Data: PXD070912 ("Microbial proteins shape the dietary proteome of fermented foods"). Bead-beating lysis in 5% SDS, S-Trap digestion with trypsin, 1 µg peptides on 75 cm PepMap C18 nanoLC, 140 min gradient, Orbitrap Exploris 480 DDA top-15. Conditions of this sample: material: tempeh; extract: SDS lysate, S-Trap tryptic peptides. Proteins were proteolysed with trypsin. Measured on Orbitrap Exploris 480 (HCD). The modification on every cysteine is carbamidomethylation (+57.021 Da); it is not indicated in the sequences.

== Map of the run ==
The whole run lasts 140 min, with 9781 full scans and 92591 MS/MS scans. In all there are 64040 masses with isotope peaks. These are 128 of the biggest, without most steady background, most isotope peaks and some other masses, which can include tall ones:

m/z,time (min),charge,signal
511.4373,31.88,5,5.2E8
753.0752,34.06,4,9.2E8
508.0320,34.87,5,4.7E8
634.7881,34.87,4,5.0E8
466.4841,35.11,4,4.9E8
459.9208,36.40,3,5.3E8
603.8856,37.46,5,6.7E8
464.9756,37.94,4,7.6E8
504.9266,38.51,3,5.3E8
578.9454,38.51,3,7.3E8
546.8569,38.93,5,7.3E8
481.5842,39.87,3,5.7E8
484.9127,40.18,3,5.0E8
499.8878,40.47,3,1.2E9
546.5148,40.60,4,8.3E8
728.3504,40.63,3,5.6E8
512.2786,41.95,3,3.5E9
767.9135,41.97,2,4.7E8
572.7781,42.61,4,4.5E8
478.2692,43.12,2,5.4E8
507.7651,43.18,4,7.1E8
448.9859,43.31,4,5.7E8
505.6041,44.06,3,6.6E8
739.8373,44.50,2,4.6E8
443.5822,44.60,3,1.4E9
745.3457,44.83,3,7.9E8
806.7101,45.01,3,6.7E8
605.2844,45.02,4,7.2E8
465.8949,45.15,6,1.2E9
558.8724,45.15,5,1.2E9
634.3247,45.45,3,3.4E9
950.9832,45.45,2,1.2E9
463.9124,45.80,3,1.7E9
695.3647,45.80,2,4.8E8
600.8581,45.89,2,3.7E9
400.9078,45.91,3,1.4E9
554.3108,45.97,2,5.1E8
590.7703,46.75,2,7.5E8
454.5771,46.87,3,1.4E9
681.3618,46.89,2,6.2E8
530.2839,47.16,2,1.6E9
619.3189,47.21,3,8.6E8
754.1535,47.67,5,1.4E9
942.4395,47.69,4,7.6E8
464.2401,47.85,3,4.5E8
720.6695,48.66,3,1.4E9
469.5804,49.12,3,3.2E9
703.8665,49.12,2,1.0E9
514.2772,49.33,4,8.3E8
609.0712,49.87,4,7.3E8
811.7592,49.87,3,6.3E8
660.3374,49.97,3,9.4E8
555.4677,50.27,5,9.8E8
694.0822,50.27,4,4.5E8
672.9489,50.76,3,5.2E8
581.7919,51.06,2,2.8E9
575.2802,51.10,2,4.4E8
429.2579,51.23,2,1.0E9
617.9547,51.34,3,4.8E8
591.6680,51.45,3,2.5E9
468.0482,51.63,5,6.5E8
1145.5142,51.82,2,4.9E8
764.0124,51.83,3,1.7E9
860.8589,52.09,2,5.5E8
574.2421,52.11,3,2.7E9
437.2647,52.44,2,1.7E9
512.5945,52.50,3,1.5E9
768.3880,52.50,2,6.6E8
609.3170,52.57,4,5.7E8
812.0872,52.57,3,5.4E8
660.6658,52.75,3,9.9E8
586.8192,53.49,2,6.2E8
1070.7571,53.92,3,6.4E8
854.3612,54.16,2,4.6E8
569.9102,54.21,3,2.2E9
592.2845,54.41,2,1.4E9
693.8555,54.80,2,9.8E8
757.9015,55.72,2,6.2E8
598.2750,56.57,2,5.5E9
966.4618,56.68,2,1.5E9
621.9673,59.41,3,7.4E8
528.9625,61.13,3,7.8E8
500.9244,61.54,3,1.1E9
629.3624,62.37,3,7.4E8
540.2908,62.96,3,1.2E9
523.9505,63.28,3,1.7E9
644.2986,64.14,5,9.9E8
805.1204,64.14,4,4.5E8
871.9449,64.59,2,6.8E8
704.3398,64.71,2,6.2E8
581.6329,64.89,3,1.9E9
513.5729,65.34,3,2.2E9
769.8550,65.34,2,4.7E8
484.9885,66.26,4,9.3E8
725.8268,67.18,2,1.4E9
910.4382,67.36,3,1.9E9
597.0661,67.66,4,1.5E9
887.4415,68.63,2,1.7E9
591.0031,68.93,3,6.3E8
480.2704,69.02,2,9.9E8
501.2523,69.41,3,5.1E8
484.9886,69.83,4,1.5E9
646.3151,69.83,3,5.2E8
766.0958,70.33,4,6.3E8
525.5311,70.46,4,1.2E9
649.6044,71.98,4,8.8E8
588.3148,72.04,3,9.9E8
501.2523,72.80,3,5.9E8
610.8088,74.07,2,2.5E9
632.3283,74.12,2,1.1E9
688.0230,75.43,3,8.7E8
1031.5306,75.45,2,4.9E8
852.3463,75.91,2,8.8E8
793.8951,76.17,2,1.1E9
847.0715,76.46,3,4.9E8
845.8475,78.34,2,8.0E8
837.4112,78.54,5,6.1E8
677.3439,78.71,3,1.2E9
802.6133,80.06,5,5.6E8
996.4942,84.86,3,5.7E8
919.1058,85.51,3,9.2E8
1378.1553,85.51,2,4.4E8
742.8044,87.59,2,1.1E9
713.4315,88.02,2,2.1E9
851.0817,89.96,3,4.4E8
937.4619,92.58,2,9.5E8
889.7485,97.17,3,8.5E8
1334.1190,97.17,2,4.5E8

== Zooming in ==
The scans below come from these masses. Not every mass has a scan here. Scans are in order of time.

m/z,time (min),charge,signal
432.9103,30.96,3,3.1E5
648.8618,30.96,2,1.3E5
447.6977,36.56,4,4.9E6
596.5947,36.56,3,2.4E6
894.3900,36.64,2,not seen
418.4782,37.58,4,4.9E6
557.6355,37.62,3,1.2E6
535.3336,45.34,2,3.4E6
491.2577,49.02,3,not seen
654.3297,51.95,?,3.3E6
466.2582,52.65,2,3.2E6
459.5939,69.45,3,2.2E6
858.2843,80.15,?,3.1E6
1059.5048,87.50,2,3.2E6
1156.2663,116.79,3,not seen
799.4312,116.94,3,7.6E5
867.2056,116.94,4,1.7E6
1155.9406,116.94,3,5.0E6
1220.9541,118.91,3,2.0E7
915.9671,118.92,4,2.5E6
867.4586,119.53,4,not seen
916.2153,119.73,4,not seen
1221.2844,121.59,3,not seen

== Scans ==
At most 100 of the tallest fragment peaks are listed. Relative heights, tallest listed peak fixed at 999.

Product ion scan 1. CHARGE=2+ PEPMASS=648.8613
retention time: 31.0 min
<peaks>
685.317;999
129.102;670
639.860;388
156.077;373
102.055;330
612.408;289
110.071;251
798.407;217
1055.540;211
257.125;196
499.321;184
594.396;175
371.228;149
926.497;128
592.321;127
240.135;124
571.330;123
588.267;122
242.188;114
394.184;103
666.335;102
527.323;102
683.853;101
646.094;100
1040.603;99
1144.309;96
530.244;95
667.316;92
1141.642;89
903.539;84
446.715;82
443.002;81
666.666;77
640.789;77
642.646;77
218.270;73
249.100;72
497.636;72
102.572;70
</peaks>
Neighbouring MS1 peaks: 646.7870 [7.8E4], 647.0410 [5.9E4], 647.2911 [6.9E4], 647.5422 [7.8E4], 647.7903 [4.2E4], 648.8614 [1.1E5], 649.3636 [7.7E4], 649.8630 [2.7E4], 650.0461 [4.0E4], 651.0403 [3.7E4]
ID: IKEKLPGHHTH, almost certain
Assignments: 102.055 imm E; 110.071 imm H; 156.077 y1; 242.188 b2; 257.125 y2; 371.228 b3; 394.184 y3; 499.321 b4; 530.244 internal PGHHT; 571.330 b10++; 588.267 y5; 592.321 y10++; 594.396 b5-H2O; 612.408 b5; 639.860 parent-H2O++; 685.317 y6; 798.407 y7; 903.539 b8; 926.497 y8; 1040.603 b9; 1055.540 y9; 1141.642 b10

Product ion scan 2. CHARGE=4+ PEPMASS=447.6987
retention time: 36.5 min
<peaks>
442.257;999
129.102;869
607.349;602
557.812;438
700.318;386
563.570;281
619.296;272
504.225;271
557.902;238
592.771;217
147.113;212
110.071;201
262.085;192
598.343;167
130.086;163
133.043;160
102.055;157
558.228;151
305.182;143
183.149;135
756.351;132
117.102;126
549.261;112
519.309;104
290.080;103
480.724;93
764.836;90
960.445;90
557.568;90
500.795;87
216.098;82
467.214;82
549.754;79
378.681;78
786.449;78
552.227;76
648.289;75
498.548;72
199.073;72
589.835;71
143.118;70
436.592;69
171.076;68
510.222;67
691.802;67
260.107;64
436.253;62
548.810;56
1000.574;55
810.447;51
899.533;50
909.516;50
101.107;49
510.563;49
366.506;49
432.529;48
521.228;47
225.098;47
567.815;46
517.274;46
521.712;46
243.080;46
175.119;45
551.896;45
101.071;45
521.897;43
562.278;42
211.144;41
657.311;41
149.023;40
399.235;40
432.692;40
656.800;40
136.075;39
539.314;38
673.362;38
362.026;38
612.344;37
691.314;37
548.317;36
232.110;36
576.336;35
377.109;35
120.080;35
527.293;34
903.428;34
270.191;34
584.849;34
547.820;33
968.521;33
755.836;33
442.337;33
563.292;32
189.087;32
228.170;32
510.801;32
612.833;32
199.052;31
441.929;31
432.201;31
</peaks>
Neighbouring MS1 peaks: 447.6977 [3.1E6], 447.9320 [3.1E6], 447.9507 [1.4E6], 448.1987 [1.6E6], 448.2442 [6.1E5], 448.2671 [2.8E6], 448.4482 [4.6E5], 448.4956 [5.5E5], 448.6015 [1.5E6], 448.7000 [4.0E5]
ID: VCESQSHGFHGLCNR, almost certain
Assignments: 101.071 imm Q; 102.055 imm E; 110.071 imm H; 120.080 imm F; 133.043 imm C(cam); 175.119 y1; 225.098 y3++; 232.110 a2; 260.107 b2; 366.506 y9+++; 377.109 internal CES; 378.681 y6++; 467.214 y12+++; 480.724 y8++; 510.222 y13+++; 549.261 y9++; 562.278 y4; 563.570 y14+++; 592.771 y10++; 619.296 y5; 648.289 y11-NH3++; 656.800 y11++; 691.314 y12-H2O++; 691.802 y12-NH3++; 700.318 y12++; 755.836 y13-H2O++; 756.351 y6; 764.836 y13++; 903.428 y7; 960.445 y8
Probably mixed in: KVNTLIRPDGTK, charge 3, m/z 447.93; its peaks: 147.113 y1; 228.170 b2; 305.182 y3; 673.362 y6; 786.449 y7; 899.533 y8; 1000.574 y9

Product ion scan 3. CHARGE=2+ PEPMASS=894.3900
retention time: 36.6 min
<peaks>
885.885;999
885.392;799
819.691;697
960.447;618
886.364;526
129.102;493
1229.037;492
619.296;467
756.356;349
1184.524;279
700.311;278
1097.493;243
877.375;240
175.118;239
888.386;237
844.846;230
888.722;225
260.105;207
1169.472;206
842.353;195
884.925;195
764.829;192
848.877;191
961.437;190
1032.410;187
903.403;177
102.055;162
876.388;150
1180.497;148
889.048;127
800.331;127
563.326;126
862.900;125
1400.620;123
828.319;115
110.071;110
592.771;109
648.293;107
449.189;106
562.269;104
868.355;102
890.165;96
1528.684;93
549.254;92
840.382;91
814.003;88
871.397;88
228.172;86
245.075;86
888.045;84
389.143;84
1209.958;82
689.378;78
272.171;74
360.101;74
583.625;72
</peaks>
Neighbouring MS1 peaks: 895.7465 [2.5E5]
The same neutral mass as scan 2, in a different charge state and at about the same time. The peaks in common include scan 2's y4, y5, y6, y8, y9++, y10++, y12++ and y13++.
ID: VCESQSHGFHGLCNR, almost certain
Assignments: 102.055 imm E; 110.071 imm H; 175.118 y1; 260.105 b2; 389.143 b3; 449.189 y3; 549.254 y9++; 562.269 y4; 592.771 y10++; 619.296 y5; 648.293 y11-NH3++; 700.311 y12++; 756.356 y6; 764.829 y13++; 800.331 a7; 828.319 b7; 844.846 y14++; 885.392 parent-H2O++; 885.885 parent-NH3++; 903.403 y7; 960.447 y8; 1032.410 b9; 1097.493 y9; 1169.472 b10; 1184.524 y10; 1528.684 y13

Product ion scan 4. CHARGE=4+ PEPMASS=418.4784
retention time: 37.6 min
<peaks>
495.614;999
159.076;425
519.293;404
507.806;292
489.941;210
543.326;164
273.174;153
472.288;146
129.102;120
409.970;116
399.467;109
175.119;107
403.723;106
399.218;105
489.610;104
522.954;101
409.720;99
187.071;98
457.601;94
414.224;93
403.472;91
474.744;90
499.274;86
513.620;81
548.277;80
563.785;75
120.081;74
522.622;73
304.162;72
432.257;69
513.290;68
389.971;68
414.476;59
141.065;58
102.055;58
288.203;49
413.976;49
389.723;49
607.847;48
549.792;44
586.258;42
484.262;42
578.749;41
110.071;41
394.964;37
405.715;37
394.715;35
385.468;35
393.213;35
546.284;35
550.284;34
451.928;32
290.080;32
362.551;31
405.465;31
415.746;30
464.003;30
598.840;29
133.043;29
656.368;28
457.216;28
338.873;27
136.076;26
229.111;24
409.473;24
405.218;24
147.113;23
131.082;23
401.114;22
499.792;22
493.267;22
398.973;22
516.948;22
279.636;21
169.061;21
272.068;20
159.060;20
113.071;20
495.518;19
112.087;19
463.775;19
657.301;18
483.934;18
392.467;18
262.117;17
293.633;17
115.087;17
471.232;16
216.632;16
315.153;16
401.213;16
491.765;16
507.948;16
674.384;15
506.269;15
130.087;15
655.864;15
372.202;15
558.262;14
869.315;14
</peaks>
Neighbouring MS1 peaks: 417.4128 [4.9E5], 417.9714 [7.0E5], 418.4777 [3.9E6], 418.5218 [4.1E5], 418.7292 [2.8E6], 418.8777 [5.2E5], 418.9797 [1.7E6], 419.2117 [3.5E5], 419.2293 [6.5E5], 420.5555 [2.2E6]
ID: DANREAALREIKER, almost certain
Assignments: 102.055 imm E; 112.087 imm R-NH3; 159.076 a2; 169.061 b2-H2O; 175.119 y1; 187.071 b2; 216.632 y3++; 229.111 b4++; 273.174 y4++; 293.633 b5++; 304.162 y2; 338.873 y8+++; 362.551 y9+++; 389.723 y13++++; 389.971 y13++++ isotope; 413.976 parent-H2O++++; 414.224 parent-NH3++++; 414.476 parent-NH3++++ isotope; 415.746 y6++; 432.257 y3; 457.216 b4; 457.601 y11+++; 463.775 y7-NH3++; 471.232 internal ANRE; 472.288 y7++; 495.614 y12+++; 507.806 y8++; 519.293 y13+++; 543.326 y9++; 558.262 a5; 563.785 b10++; 586.258 b5; 598.840 y10-H2O++; 607.847 y10++; 656.368 y5-H2O; 657.301 b6; 674.384 y5

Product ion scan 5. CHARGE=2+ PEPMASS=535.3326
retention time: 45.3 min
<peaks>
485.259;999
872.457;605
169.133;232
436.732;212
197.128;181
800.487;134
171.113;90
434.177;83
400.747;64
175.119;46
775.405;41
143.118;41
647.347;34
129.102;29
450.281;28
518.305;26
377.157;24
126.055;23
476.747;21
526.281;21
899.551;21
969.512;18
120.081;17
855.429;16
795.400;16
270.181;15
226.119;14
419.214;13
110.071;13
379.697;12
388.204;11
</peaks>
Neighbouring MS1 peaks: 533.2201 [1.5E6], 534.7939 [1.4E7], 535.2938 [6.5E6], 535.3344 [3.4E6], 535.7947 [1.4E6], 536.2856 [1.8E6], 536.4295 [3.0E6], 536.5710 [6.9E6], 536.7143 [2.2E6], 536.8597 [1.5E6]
ID: AVVPESVLKK, about even
Assignments: 129.102 y1-H2O; 143.118 a2; 171.113 b2; 270.181 b3; 400.747 y7++; 450.281 y8++; 800.487 y7; 899.551 y8

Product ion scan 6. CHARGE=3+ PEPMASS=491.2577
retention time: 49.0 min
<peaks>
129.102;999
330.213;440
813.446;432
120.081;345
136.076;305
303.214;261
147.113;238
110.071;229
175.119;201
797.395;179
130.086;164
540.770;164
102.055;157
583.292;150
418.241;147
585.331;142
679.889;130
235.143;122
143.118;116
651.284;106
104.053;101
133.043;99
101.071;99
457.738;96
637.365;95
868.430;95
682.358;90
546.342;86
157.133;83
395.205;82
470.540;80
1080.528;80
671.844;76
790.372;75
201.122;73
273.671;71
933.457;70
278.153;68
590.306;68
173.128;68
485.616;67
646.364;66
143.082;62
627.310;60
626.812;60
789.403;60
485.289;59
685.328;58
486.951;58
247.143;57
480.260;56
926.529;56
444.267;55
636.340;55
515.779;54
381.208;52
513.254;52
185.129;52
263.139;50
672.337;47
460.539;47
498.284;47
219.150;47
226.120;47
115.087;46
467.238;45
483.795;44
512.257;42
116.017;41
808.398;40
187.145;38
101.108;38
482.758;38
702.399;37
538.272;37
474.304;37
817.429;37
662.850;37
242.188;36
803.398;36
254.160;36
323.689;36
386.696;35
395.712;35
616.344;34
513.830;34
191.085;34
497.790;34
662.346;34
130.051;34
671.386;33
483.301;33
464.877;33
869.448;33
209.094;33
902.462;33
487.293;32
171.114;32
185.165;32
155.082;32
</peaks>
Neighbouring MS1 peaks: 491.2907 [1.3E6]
ID: KYVFGGHVAAYMK via the M+1 peak, almost certain
Assignments: 101.108 a1; 104.053 imm M; 110.071 imm H; 120.081 imm F; 129.102 y1-H2O; 130.086 y1-NH3; 136.076 imm Y; 147.113 y1; 278.153 y2; 386.696 b7-NH3++; 395.205 b7++; 467.238 y9++; 480.260 b9++; 512.257 y4; 515.779 b10++; 540.770 y10++; 583.292 y5; 590.306 y11++; 671.844 y12++; 682.358 y6; 789.403 b7; 933.457 y9; 1080.528 y10

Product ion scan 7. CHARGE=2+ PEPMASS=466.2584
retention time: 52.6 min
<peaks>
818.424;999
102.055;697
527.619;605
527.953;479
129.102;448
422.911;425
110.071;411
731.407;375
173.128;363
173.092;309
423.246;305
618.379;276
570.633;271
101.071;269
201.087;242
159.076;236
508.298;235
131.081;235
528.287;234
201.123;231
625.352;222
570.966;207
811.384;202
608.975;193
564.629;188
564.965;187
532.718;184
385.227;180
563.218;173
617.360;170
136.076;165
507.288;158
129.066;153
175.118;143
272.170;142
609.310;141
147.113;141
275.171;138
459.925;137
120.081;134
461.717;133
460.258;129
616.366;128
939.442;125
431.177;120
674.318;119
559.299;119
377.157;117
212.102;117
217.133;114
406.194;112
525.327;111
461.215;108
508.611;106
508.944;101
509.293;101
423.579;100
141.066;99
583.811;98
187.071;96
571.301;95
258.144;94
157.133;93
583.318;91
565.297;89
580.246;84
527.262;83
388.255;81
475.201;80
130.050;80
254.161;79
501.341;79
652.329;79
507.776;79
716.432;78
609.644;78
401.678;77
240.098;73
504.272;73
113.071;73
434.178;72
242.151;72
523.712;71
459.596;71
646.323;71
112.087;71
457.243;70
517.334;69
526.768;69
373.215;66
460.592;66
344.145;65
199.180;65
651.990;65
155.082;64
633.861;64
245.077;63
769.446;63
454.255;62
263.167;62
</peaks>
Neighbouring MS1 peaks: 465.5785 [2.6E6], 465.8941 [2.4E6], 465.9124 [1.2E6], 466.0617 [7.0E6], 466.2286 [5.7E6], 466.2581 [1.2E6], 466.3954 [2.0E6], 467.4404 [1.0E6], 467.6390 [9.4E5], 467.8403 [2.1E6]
ID: LSDDLLQK, almost certain
Assignments: 101.071 imm Q; 129.102 y1-H2O; 147.113 y1; 173.128 a2; 201.123 b2; 258.144 y2-NH3; 275.171 y2; 388.255 y3; 431.177 b4; 501.341 y4; 616.366 y5; 818.424 y7

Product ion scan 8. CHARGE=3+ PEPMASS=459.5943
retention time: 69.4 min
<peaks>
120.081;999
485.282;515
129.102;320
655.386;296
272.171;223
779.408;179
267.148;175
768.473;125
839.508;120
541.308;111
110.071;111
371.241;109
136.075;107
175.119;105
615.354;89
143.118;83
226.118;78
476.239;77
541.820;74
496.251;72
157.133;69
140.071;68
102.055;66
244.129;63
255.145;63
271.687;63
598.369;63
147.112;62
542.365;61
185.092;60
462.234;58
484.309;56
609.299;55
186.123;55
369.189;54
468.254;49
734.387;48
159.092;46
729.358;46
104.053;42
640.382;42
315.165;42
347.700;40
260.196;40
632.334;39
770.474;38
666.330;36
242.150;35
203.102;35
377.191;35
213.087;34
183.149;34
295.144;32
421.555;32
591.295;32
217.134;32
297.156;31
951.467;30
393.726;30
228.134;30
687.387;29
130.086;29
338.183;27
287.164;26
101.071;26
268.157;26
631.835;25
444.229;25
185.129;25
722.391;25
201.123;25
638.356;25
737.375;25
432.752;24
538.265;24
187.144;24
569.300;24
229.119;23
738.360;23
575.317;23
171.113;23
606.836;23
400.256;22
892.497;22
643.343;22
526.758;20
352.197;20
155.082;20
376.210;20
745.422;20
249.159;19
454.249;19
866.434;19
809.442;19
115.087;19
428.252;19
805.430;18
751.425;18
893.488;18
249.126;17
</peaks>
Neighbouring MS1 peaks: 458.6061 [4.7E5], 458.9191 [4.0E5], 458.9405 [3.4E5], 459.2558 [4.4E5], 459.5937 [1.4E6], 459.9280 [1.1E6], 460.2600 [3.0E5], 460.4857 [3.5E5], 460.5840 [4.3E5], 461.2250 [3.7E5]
ID: FFDKAIGINVPR, almost certain
Assignments: 120.081 imm F; 143.118 internal IG-CO; 157.133 internal AI-CO; 171.113 internal IG; 175.119 y1; 185.129 internal AI; 186.123 y3++; 228.134 internal IN; 242.150 internal AIG; 244.129 internal DK; 255.145 y2-NH3; 267.148 a2; 272.171 y2; 295.144 b2; 315.165 internal DKA; 371.241 y3; 428.252 internal DKAI; 462.234 internal FDKA; 468.254 y4-NH3; 484.309 y9++; 485.282 y4; 538.265 b4; 541.820 y10++; 591.295 b5-H2O; 598.369 y5; 606.836 y11-NH3++; 609.299 b5; 615.354 y11++; 638.356 y6-NH3; 655.386 y6; 722.391 b6; 768.473 y7; 779.408 b7; 839.508 y8; 892.497 b8

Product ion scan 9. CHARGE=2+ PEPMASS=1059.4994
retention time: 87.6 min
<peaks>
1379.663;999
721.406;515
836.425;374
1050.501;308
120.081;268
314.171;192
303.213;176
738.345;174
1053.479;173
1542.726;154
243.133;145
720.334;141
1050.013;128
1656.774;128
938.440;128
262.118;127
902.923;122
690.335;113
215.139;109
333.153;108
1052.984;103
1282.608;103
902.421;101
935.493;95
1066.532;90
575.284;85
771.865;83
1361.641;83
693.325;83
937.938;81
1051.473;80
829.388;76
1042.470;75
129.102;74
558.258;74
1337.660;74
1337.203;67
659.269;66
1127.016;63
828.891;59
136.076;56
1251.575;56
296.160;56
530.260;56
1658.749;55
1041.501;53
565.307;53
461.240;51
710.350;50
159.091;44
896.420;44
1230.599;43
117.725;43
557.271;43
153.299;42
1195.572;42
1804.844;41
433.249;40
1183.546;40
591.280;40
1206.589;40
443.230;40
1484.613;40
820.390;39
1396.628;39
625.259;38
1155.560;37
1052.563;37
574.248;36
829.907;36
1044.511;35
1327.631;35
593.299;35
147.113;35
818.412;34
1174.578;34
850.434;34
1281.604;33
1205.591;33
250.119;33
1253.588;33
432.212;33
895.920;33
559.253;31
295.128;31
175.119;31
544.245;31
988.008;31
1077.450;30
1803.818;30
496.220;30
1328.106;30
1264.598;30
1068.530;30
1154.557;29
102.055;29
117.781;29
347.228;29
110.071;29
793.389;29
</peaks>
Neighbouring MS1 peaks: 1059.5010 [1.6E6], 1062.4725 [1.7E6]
ID: ELAFNYPSEMVN(+0.98)GVFDRK via the M+1 peak, highly likely
Assignments: 102.055 a1; 120.081 imm F; 129.102 y1-H2O; 136.076 imm Y; 147.113 y1; 215.139 a2; 243.133 b2; 262.118 internal FN; 296.160 b3-H2O; 303.213 y2; 314.171 b3; 333.153 internal AFN; 443.230 b4-H2O; 461.240 b4; 496.220 internal AFNY; 544.245 internal PSEMV; 557.271 b5-H2O; 558.258 b5-NH3; 565.307 y4; 575.284 b5; 659.269 internal PSEMVN(+0.98); 690.335 y12++; 710.350 a6; 720.334 b6-H2O; 738.345 b6; 771.865 y13++; 818.412 y7-H2O; 828.891 y14++; 829.388 y14++ isotope; 836.425 y7; 902.421 y15++; 902.923 y15++ isotope; 935.493 y8; 937.938 y16++; 938.440 y16++ isotope; 1051.473 b9; 1066.532 y9; 1195.572 y10; 1264.598 y11-H2O; 1282.608 y11; 1361.641 y12-H2O; 1379.663 y12; 1542.726 y13; 1656.774 y14; 1803.818 y15

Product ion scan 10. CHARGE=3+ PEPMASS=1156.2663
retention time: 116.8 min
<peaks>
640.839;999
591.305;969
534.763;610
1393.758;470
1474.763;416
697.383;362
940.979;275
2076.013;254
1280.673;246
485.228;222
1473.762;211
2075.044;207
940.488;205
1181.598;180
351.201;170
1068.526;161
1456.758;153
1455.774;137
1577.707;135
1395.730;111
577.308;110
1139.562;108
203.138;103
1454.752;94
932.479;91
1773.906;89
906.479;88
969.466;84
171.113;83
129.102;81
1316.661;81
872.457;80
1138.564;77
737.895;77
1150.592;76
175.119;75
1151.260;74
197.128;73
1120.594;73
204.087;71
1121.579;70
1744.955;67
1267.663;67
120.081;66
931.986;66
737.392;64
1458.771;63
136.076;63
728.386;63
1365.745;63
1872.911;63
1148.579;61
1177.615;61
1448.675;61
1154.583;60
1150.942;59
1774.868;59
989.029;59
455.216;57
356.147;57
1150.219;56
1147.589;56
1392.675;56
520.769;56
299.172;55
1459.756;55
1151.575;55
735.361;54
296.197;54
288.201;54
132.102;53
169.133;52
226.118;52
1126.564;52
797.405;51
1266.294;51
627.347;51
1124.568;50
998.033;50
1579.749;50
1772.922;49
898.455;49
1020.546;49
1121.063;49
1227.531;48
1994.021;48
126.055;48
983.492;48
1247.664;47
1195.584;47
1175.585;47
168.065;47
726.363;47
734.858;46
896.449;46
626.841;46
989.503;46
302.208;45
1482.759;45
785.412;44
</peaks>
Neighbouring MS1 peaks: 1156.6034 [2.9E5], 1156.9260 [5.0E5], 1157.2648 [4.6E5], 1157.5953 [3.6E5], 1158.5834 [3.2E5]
ID: TNDRPSIGNLAGANSLLN(+0.98)ALPEEVIQQTFNLR, more likely than not; else TNDRPSIGNLAGAN(+0.98)SLLNALPEEVIQQTFNLR, less likely
Positional isomers that this scan does not fully resolve.
Assignments, taking the likeliest candidate: 120.081 imm F; 175.119 y1; 288.201 y2; 728.386 y12-H2O++; 734.858 b15++; 735.361 b15++ isotope; 737.392 y12++; 737.895 y12++ isotope; 785.412 y13-NH3++; 896.449 b18-H2O++; 906.479 y7; 931.986 b19-H2O++; 932.479 b19-NH3++; 940.979 b19++; 1068.526 b10; 1121.579 b11-H2O; 1139.562 b11; 1150.592 parent-NH3+++; 1247.664 y10; 1267.663 b13; 1455.774 y12-H2O; 1456.758 y12-NH3; 1459.756 b28++; 1473.762 y12; 1772.922 y15; 1994.021 b20

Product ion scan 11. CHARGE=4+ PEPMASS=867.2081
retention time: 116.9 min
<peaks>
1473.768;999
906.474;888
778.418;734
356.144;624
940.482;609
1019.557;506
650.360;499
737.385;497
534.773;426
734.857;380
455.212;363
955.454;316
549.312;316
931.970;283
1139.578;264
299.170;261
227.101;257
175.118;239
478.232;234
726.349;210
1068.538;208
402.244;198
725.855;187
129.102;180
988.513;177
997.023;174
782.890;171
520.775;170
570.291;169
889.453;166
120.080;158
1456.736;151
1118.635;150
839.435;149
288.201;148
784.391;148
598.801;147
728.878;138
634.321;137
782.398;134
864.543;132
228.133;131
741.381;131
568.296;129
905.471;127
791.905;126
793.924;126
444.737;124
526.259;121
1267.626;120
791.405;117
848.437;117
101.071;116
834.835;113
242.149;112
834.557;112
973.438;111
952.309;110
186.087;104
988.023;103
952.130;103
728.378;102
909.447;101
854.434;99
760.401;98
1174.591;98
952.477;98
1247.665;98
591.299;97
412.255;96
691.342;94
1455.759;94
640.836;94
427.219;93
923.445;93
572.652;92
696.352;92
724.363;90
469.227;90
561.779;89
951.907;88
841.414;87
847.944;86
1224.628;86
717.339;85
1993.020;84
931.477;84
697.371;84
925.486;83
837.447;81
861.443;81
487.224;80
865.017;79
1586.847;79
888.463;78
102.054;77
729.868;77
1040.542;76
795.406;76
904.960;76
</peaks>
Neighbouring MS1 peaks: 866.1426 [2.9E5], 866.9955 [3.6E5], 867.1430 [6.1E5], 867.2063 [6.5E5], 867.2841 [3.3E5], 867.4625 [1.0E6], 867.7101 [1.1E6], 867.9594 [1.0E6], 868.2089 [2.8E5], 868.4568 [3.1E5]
ID: TNDRPSIGNLAGANSLLNALPEEVIQQTFNLR, almost certain
Assignments: 101.071 imm Q; 102.054 imm E; 120.080 imm F; 175.118 y1; 186.087 internal AN; 227.101 internal PE; 228.133 internal NL; 242.149 internal IQ; 288.201 y2; 299.170 internal NLA; 356.144 internal PEE; 402.244 y3; 412.255 internal LLNA; 444.737 y7-H2O++; 455.212 internal PEEV; 469.227 b9-H2O++; 478.232 b9++; 487.224 b4; 526.259 b10-NH3++; 534.773 b10++; 549.312 y4; 561.779 b11-NH3++; 568.296 internal PEEVI; 570.291 b11++; 598.801 b12++; 634.321 b13++; 650.360 y5; 691.342 b14++; 696.352 internal PEEVIQ; 725.855 b15-H2O++; 726.349 b15-NH3++; 728.378 y12-H2O++; 728.878 y12-NH3++; 734.857 b15++; 737.385 y12++; 760.401 y6-H2O; 778.418 y6; 782.398 b16-H2O++; 782.890 b16-NH3++; 784.391 b7; 791.405 b16++; 791.905 b16++ isotope; 793.924 y13++; 839.435 b17-NH3++; 841.414 b8; 847.944 b17++; 888.463 y7-H2O; 889.453 y7-NH3; 904.960 b18++; 906.474 y7; 931.477 b19-H2O++; 931.970 b19-NH3++; 940.482 b19++; 955.454 b9; 988.023 b20-H2O++; 988.513 b20-NH3++; 997.023 b20++; 1019.557 y8; 1040.542 a10; 1068.538 b10; 1118.635 y9; 1139.578 b11; 1174.591 b23++; 1247.665 y10; 1267.626 b13; 1455.759 y12-H2O; 1456.736 y12-NH3; 1473.768 y12; 1586.847 y13

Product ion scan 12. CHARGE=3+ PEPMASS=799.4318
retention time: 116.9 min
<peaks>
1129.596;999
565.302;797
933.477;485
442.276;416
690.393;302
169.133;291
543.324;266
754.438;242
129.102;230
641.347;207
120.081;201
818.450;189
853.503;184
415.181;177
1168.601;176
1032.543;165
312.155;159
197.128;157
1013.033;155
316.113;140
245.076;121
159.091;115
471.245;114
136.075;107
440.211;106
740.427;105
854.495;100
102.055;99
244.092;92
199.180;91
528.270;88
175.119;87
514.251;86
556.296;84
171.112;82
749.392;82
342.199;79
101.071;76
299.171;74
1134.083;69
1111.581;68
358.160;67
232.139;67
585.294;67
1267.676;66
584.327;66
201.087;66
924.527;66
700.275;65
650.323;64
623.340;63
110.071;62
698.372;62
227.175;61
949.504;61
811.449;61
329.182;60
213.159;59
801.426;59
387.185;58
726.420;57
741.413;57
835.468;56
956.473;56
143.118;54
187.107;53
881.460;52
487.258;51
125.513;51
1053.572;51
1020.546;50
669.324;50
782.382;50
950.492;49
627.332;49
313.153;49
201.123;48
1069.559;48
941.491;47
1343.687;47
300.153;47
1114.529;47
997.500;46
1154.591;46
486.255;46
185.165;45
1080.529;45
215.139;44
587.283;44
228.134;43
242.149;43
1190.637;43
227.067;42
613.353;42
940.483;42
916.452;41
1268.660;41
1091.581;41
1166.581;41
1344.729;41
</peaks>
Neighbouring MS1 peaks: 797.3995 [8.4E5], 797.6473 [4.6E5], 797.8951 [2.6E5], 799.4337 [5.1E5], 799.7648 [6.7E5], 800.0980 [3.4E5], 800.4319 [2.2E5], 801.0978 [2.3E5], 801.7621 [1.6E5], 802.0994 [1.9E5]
ID: LLDELGIVAEDVPVDQFTPLGR, almost certain
Assignments: 101.071 imm Q; 102.055 imm E; 120.081 imm F; 143.118 internal LG-CO; 169.133 internal VP-CO; 171.112 internal LG; 175.119 y1; 197.128 internal VP; 199.180 a2; 201.087 internal AE; 227.067 internal DE-H2O; 227.175 b2; 232.139 y2; 244.092 internal DQ; 245.076 internal DE; 300.153 internal ELG; 312.155 internal DVP; 316.113 internal AED; 342.199 b3; 358.160 internal LDE; 415.181 internal DELG; 440.211 internal PVDQ; 442.276 y4; 471.245 b4; 543.324 y5; 556.296 y10-H2O++; 565.302 y10++; 584.327 b5; 587.283 internal PVDQF; 613.353 a6; 623.340 b6-H2O; 641.347 b6; 690.393 y6; 754.438 b7; 801.426 y7-NH3; 818.450 y7; 853.503 b8; 916.452 y8-NH3; 924.527 b9; 933.477 y8; 1032.543 y9; 1053.572 b10; 1111.581 y10-H2O; 1129.596 y10; 1168.601 b11; 1267.676 b12; 1343.687 y12
Probably mixed in: VLITYDASTSLLVASLVYPSQR, charge 3, m/z 799.44; its peaks: 213.159 b2; 487.258 y4; 650.323 y5; 749.392 y6; 949.504 y8; 1020.546 y9

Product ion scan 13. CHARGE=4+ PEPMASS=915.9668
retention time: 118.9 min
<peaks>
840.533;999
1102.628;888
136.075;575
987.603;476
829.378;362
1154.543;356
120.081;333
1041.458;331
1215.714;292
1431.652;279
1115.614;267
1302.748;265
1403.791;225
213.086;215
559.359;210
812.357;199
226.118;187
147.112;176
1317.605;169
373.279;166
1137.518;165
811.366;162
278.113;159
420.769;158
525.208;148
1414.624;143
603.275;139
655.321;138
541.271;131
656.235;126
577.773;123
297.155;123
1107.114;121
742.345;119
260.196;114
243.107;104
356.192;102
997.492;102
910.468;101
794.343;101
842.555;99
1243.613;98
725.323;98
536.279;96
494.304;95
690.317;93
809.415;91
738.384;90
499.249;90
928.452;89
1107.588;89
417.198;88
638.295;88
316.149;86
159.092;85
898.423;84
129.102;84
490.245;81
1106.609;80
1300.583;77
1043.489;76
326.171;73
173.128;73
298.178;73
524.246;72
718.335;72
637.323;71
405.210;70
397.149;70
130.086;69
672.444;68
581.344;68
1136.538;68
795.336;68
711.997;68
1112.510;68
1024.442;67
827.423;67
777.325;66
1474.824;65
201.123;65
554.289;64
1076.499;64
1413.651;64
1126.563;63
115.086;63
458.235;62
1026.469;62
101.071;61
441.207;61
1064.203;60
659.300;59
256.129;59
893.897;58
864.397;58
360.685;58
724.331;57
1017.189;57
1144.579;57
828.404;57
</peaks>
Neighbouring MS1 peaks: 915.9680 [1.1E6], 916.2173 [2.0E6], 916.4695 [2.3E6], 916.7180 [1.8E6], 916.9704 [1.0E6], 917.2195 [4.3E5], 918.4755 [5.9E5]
ID: QNIGQNSSPDIYNPQAGSITTATSLDFPALWLLK, almost certain
Assignments: 101.071 a1; 120.081 imm F; 129.102 y1-H2O; 130.086 y1-NH3; 136.075 imm Y; 147.112 y1; 159.092 imm W; 173.128 internal SI-CO; 201.123 internal SI; 213.086 internal PD; 226.118 internal PQ; 243.107 b2; 260.196 y2; 278.113 internal YN; 297.155 internal PQA; 316.149 internal SLD; 326.171 internal PDI; 356.192 b3; 373.279 y3; 417.198 internal TSLD; 420.769 y7++; 441.207 internal PQAGS; 494.304 y8++; 524.246 b5-NH3; 541.271 b5; 554.289 internal PQAGSI; 559.359 y4; 581.344 internal PALWL; 603.275 internal PDIYN; 655.321 b6; 672.444 y5; 724.331 b7-H2O; 725.323 b7-NH3; 742.345 b7; 811.366 b8-H2O; 812.357 b8-NH3; 829.378 b8; 840.533 y7; 987.603 y8; 1041.458 b10; 1102.628 y9; 1106.609 y21-H2O++; 1107.114 y21-H2O++ isotope; 1115.614 y21++; 1136.538 b11-H2O; 1137.518 b11-NH3; 1154.543 b11; 1215.714 y10; 1300.583 b12-NH3; 1302.748 y11; 1317.605 b12; 1403.791 y12; 1414.624 b13-NH3; 1431.652 b13; 1474.824 y13

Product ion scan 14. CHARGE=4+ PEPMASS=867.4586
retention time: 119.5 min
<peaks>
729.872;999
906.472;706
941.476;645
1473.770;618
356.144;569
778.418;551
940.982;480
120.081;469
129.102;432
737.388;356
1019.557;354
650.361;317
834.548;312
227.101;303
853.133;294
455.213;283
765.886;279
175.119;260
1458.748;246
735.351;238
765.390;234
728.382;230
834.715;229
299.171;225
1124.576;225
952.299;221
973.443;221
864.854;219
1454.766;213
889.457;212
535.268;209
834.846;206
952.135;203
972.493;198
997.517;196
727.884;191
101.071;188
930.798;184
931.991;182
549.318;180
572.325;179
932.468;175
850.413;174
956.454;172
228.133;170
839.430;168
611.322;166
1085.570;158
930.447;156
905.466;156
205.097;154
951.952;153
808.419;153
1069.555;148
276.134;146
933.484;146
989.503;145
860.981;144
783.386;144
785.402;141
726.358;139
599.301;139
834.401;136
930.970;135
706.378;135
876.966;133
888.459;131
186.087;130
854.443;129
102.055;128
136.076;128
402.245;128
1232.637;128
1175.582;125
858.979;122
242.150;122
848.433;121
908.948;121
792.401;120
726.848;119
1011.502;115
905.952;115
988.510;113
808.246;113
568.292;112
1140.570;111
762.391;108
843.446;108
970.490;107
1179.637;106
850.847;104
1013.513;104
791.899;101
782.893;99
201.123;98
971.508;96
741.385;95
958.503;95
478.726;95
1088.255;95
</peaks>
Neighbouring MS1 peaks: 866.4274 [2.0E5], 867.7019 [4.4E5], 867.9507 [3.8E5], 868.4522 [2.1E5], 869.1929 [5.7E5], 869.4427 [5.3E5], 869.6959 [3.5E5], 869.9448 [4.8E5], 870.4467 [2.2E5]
Against scan 11, the neutral mass is about 1.00 Da heavier. The peaks in common include scan 11's y3, y4, y5, y6, y7, y8, y12 and y12++. Shifted by that mass, divided by the ion's charge: scan 11's b9 to 956.454, b9++ to 478.726, b10++ to 535.268, b11 to 1140.570, b12++ to 599.301.
ID: TN(+0.98)DRPSIGNLAGANSLLNALPEEVIQQTFNLR, about even; else TNDRPSIGN(+0.98)LAGANSLLNALPEEVIQQTFNLR, about even
Positional isomers that this scan does not fully resolve.
Assignments, taking the likeliest candidate: 101.071 imm Q; 102.055 imm E; 120.081 imm F; 175.119 y1; 242.150 internal LAG; 299.171 internal NLA; 356.144 internal PEE; 402.245 y3; 455.213 internal PEEV; 478.726 b9++; 535.268 b10++; 549.318 y4; 599.301 b12++; 650.361 y5; 726.358 b15-H2O++; 726.848 b15-NH3++; 728.382 y12-H2O++; 735.351 b15++; 737.388 y12++; 778.418 y6; 782.893 b16-H2O++; 783.386 b16-NH3++; 785.402 y13-NH3++; 791.899 b16++; 792.401 b16++ isotope; 839.430 b17-H2O++; 848.433 b17++; 888.459 y7-H2O; 889.457 y7-NH3; 905.466 b18++; 906.472 y7; 932.468 b19-NH3++; 940.982 b19++; 941.476 b19++ isotope; 956.454 b9; 988.510 b20-H2O++; 997.517 b20++; 1019.557 y8; 1140.570 b11; 1473.770 y12

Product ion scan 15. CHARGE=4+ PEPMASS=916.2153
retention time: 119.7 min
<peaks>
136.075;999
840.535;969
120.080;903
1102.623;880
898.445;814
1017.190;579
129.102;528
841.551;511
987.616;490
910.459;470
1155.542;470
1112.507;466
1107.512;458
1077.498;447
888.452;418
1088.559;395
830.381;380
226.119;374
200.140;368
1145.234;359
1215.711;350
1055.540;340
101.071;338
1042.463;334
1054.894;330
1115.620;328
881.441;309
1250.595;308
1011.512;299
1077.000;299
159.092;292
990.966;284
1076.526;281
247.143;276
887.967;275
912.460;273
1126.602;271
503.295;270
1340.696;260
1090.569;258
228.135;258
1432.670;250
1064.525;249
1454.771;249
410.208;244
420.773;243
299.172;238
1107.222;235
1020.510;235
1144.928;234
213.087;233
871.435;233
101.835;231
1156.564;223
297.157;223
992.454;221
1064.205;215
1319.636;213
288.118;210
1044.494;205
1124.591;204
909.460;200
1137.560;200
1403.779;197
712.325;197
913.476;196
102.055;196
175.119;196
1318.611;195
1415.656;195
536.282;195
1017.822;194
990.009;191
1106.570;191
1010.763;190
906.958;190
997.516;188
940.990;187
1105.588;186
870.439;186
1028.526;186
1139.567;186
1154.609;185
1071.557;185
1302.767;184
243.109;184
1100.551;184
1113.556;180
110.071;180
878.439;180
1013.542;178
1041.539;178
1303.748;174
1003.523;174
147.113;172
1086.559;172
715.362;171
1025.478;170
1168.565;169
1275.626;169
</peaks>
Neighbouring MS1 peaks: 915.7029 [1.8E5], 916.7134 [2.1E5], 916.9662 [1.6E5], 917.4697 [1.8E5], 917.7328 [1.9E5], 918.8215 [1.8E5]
Against scan 13, the neutral mass is about 0.99 Da heavier. The peaks in common include scan 13's y7, y7++, y8, y9, y10, y11, y12 and y21++. Shifted by that mass: scan 13's b10 to 1042.463, b11 to 1155.542, b12 to 1318.611.
ID: QNIGQN(+0.98)SSPDIYNPQAGSITTATSLDFPALWLLK, about even; else QNIGQ(+0.98)NSSPDIYNPQAGSITTATSLDFPALWLLK, less likely; else QN(+0.98)IGQNSSPDIYNPQAGSITTATSLDFPALWLLK, less likely
Positional isomers that this scan does not fully resolve.
Assignments, taking the likeliest candidate: 101.071 a1; 120.080 imm F; 129.102 y1-H2O; 136.075 imm Y; 147.113 y1; 159.092 imm W; 243.109 b2; 297.157 internal PQA; 299.172 internal IGQ; 420.773 y7++; 840.535 y7; 987.616 y8; 1042.463 b10; 1102.623 y9; 1115.620 y21++; 1155.542 b11; 1215.711 y10; 1302.767 y11; 1318.611 b12; 1403.779 y12

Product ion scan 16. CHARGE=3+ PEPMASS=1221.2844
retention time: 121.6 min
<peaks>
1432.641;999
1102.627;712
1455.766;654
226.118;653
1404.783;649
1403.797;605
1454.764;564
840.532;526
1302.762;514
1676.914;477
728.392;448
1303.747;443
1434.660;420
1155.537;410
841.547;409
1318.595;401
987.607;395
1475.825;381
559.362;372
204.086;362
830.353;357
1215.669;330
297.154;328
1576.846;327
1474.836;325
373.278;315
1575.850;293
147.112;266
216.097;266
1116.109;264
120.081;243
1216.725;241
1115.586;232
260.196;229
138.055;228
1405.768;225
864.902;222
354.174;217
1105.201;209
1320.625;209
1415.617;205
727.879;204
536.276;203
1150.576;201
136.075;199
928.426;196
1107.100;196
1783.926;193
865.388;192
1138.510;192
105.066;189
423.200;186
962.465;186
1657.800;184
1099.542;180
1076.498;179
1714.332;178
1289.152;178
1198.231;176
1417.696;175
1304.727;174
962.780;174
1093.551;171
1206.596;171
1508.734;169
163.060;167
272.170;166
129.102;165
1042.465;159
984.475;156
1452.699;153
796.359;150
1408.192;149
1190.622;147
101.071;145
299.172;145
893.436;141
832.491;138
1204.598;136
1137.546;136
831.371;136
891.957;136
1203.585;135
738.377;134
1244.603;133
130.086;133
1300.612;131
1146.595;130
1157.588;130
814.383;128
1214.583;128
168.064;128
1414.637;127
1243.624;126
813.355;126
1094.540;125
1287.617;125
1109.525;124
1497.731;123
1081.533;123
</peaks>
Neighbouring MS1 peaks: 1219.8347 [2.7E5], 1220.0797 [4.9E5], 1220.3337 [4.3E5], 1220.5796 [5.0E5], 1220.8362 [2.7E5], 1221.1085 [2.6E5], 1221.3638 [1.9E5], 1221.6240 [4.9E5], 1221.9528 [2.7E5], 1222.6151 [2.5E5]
ID: QN(+0.98)IGQNSSPDIYNPQAGSITTATSLDFPALWLLK, less likely; else QNIGQN(+0.98)SSPDIYNPQAGSITTATSLDFPALWLLK, less likely; else QNIGQ(+0.98)NSSPDIYNPQAGSITTATSLDFPALWLLK, less likely
Positional isomers that this scan does not fully resolve.
Assignments, taking the likeliest candidate: 101.071 a1; 120.081 imm F; 129.102 y1-H2O; 130.086 y1-NH3; 136.075 imm Y; 147.112 y1; 216.097 a2; 260.196 y2; 297.154 internal PQA; 299.172 internal IGQ; 373.278 y3; 559.362 y4; 830.353 b8; 840.532 y7; 987.607 y8; 1102.627 y9; 1107.100 y21-NH3++; 1138.510 b11-NH3; 1155.537 b11; 1302.762 y11; 1318.595 b12; 1403.797 y12; 1414.637 b13-H2O; 1415.617 b13-NH3; 1432.641 b13; 1474.836 y13; 1575.850 y14; 1576.846 y14 isotope; 1676.914 y15

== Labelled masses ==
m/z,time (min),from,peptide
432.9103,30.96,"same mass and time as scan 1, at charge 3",IKEKLPGHHTH
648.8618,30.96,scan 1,IKEKLPGHHTH
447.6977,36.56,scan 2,VCESQSHGFHGLCNR
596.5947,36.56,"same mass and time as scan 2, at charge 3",VCESQSHGFHGLCNR
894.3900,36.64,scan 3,VCESQSHGFHGLCNR
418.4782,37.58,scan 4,DANREAALREIKER
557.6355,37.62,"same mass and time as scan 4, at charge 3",DANREAALREIKER
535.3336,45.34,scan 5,AVVPESVLKK (uncertain)
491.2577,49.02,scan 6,KYVFGGHVAAYMK via the M+1 peak
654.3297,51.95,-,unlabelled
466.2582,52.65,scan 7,LSDDLLQK
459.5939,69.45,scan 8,FFDKAIGINVPR
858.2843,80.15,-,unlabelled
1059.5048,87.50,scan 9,ELAFNYPSEMVN(+0.98)GVFDRK via the M+1 peak
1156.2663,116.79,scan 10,TNDRPSIGNLAGANSLLN(+0.98)ALPEEVIQQTFNLR (uncertain)
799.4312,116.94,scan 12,LLDELGIVAEDVPVDQFTPLGR
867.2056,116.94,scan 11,TNDRPSIGNLAGANSLLNALPEEVIQQTFNLR
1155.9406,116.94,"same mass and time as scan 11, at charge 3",TNDRPSIGNLAGANSLLNALPEEVIQQTFNLR
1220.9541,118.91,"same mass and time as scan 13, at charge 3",QNIGQNSSPDIYNPQAGSITTATSLDFPALWLLK
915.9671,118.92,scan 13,QNIGQNSSPDIYNPQAGSITTATSLDFPALWLLK
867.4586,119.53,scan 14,TN(+0.98)DRPSIGNLAGANSLLNALPEEVIQQTFNLR (site uncertain)
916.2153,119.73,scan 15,QNIGQN(+0.98)SSPDIYNPQAGSITTATSLDFPALWLLK (uncertain)
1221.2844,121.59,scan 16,QN(+0.98)IGQNSSPDIYNPQAGSITTATSLDFPALWLLK (site uncertain)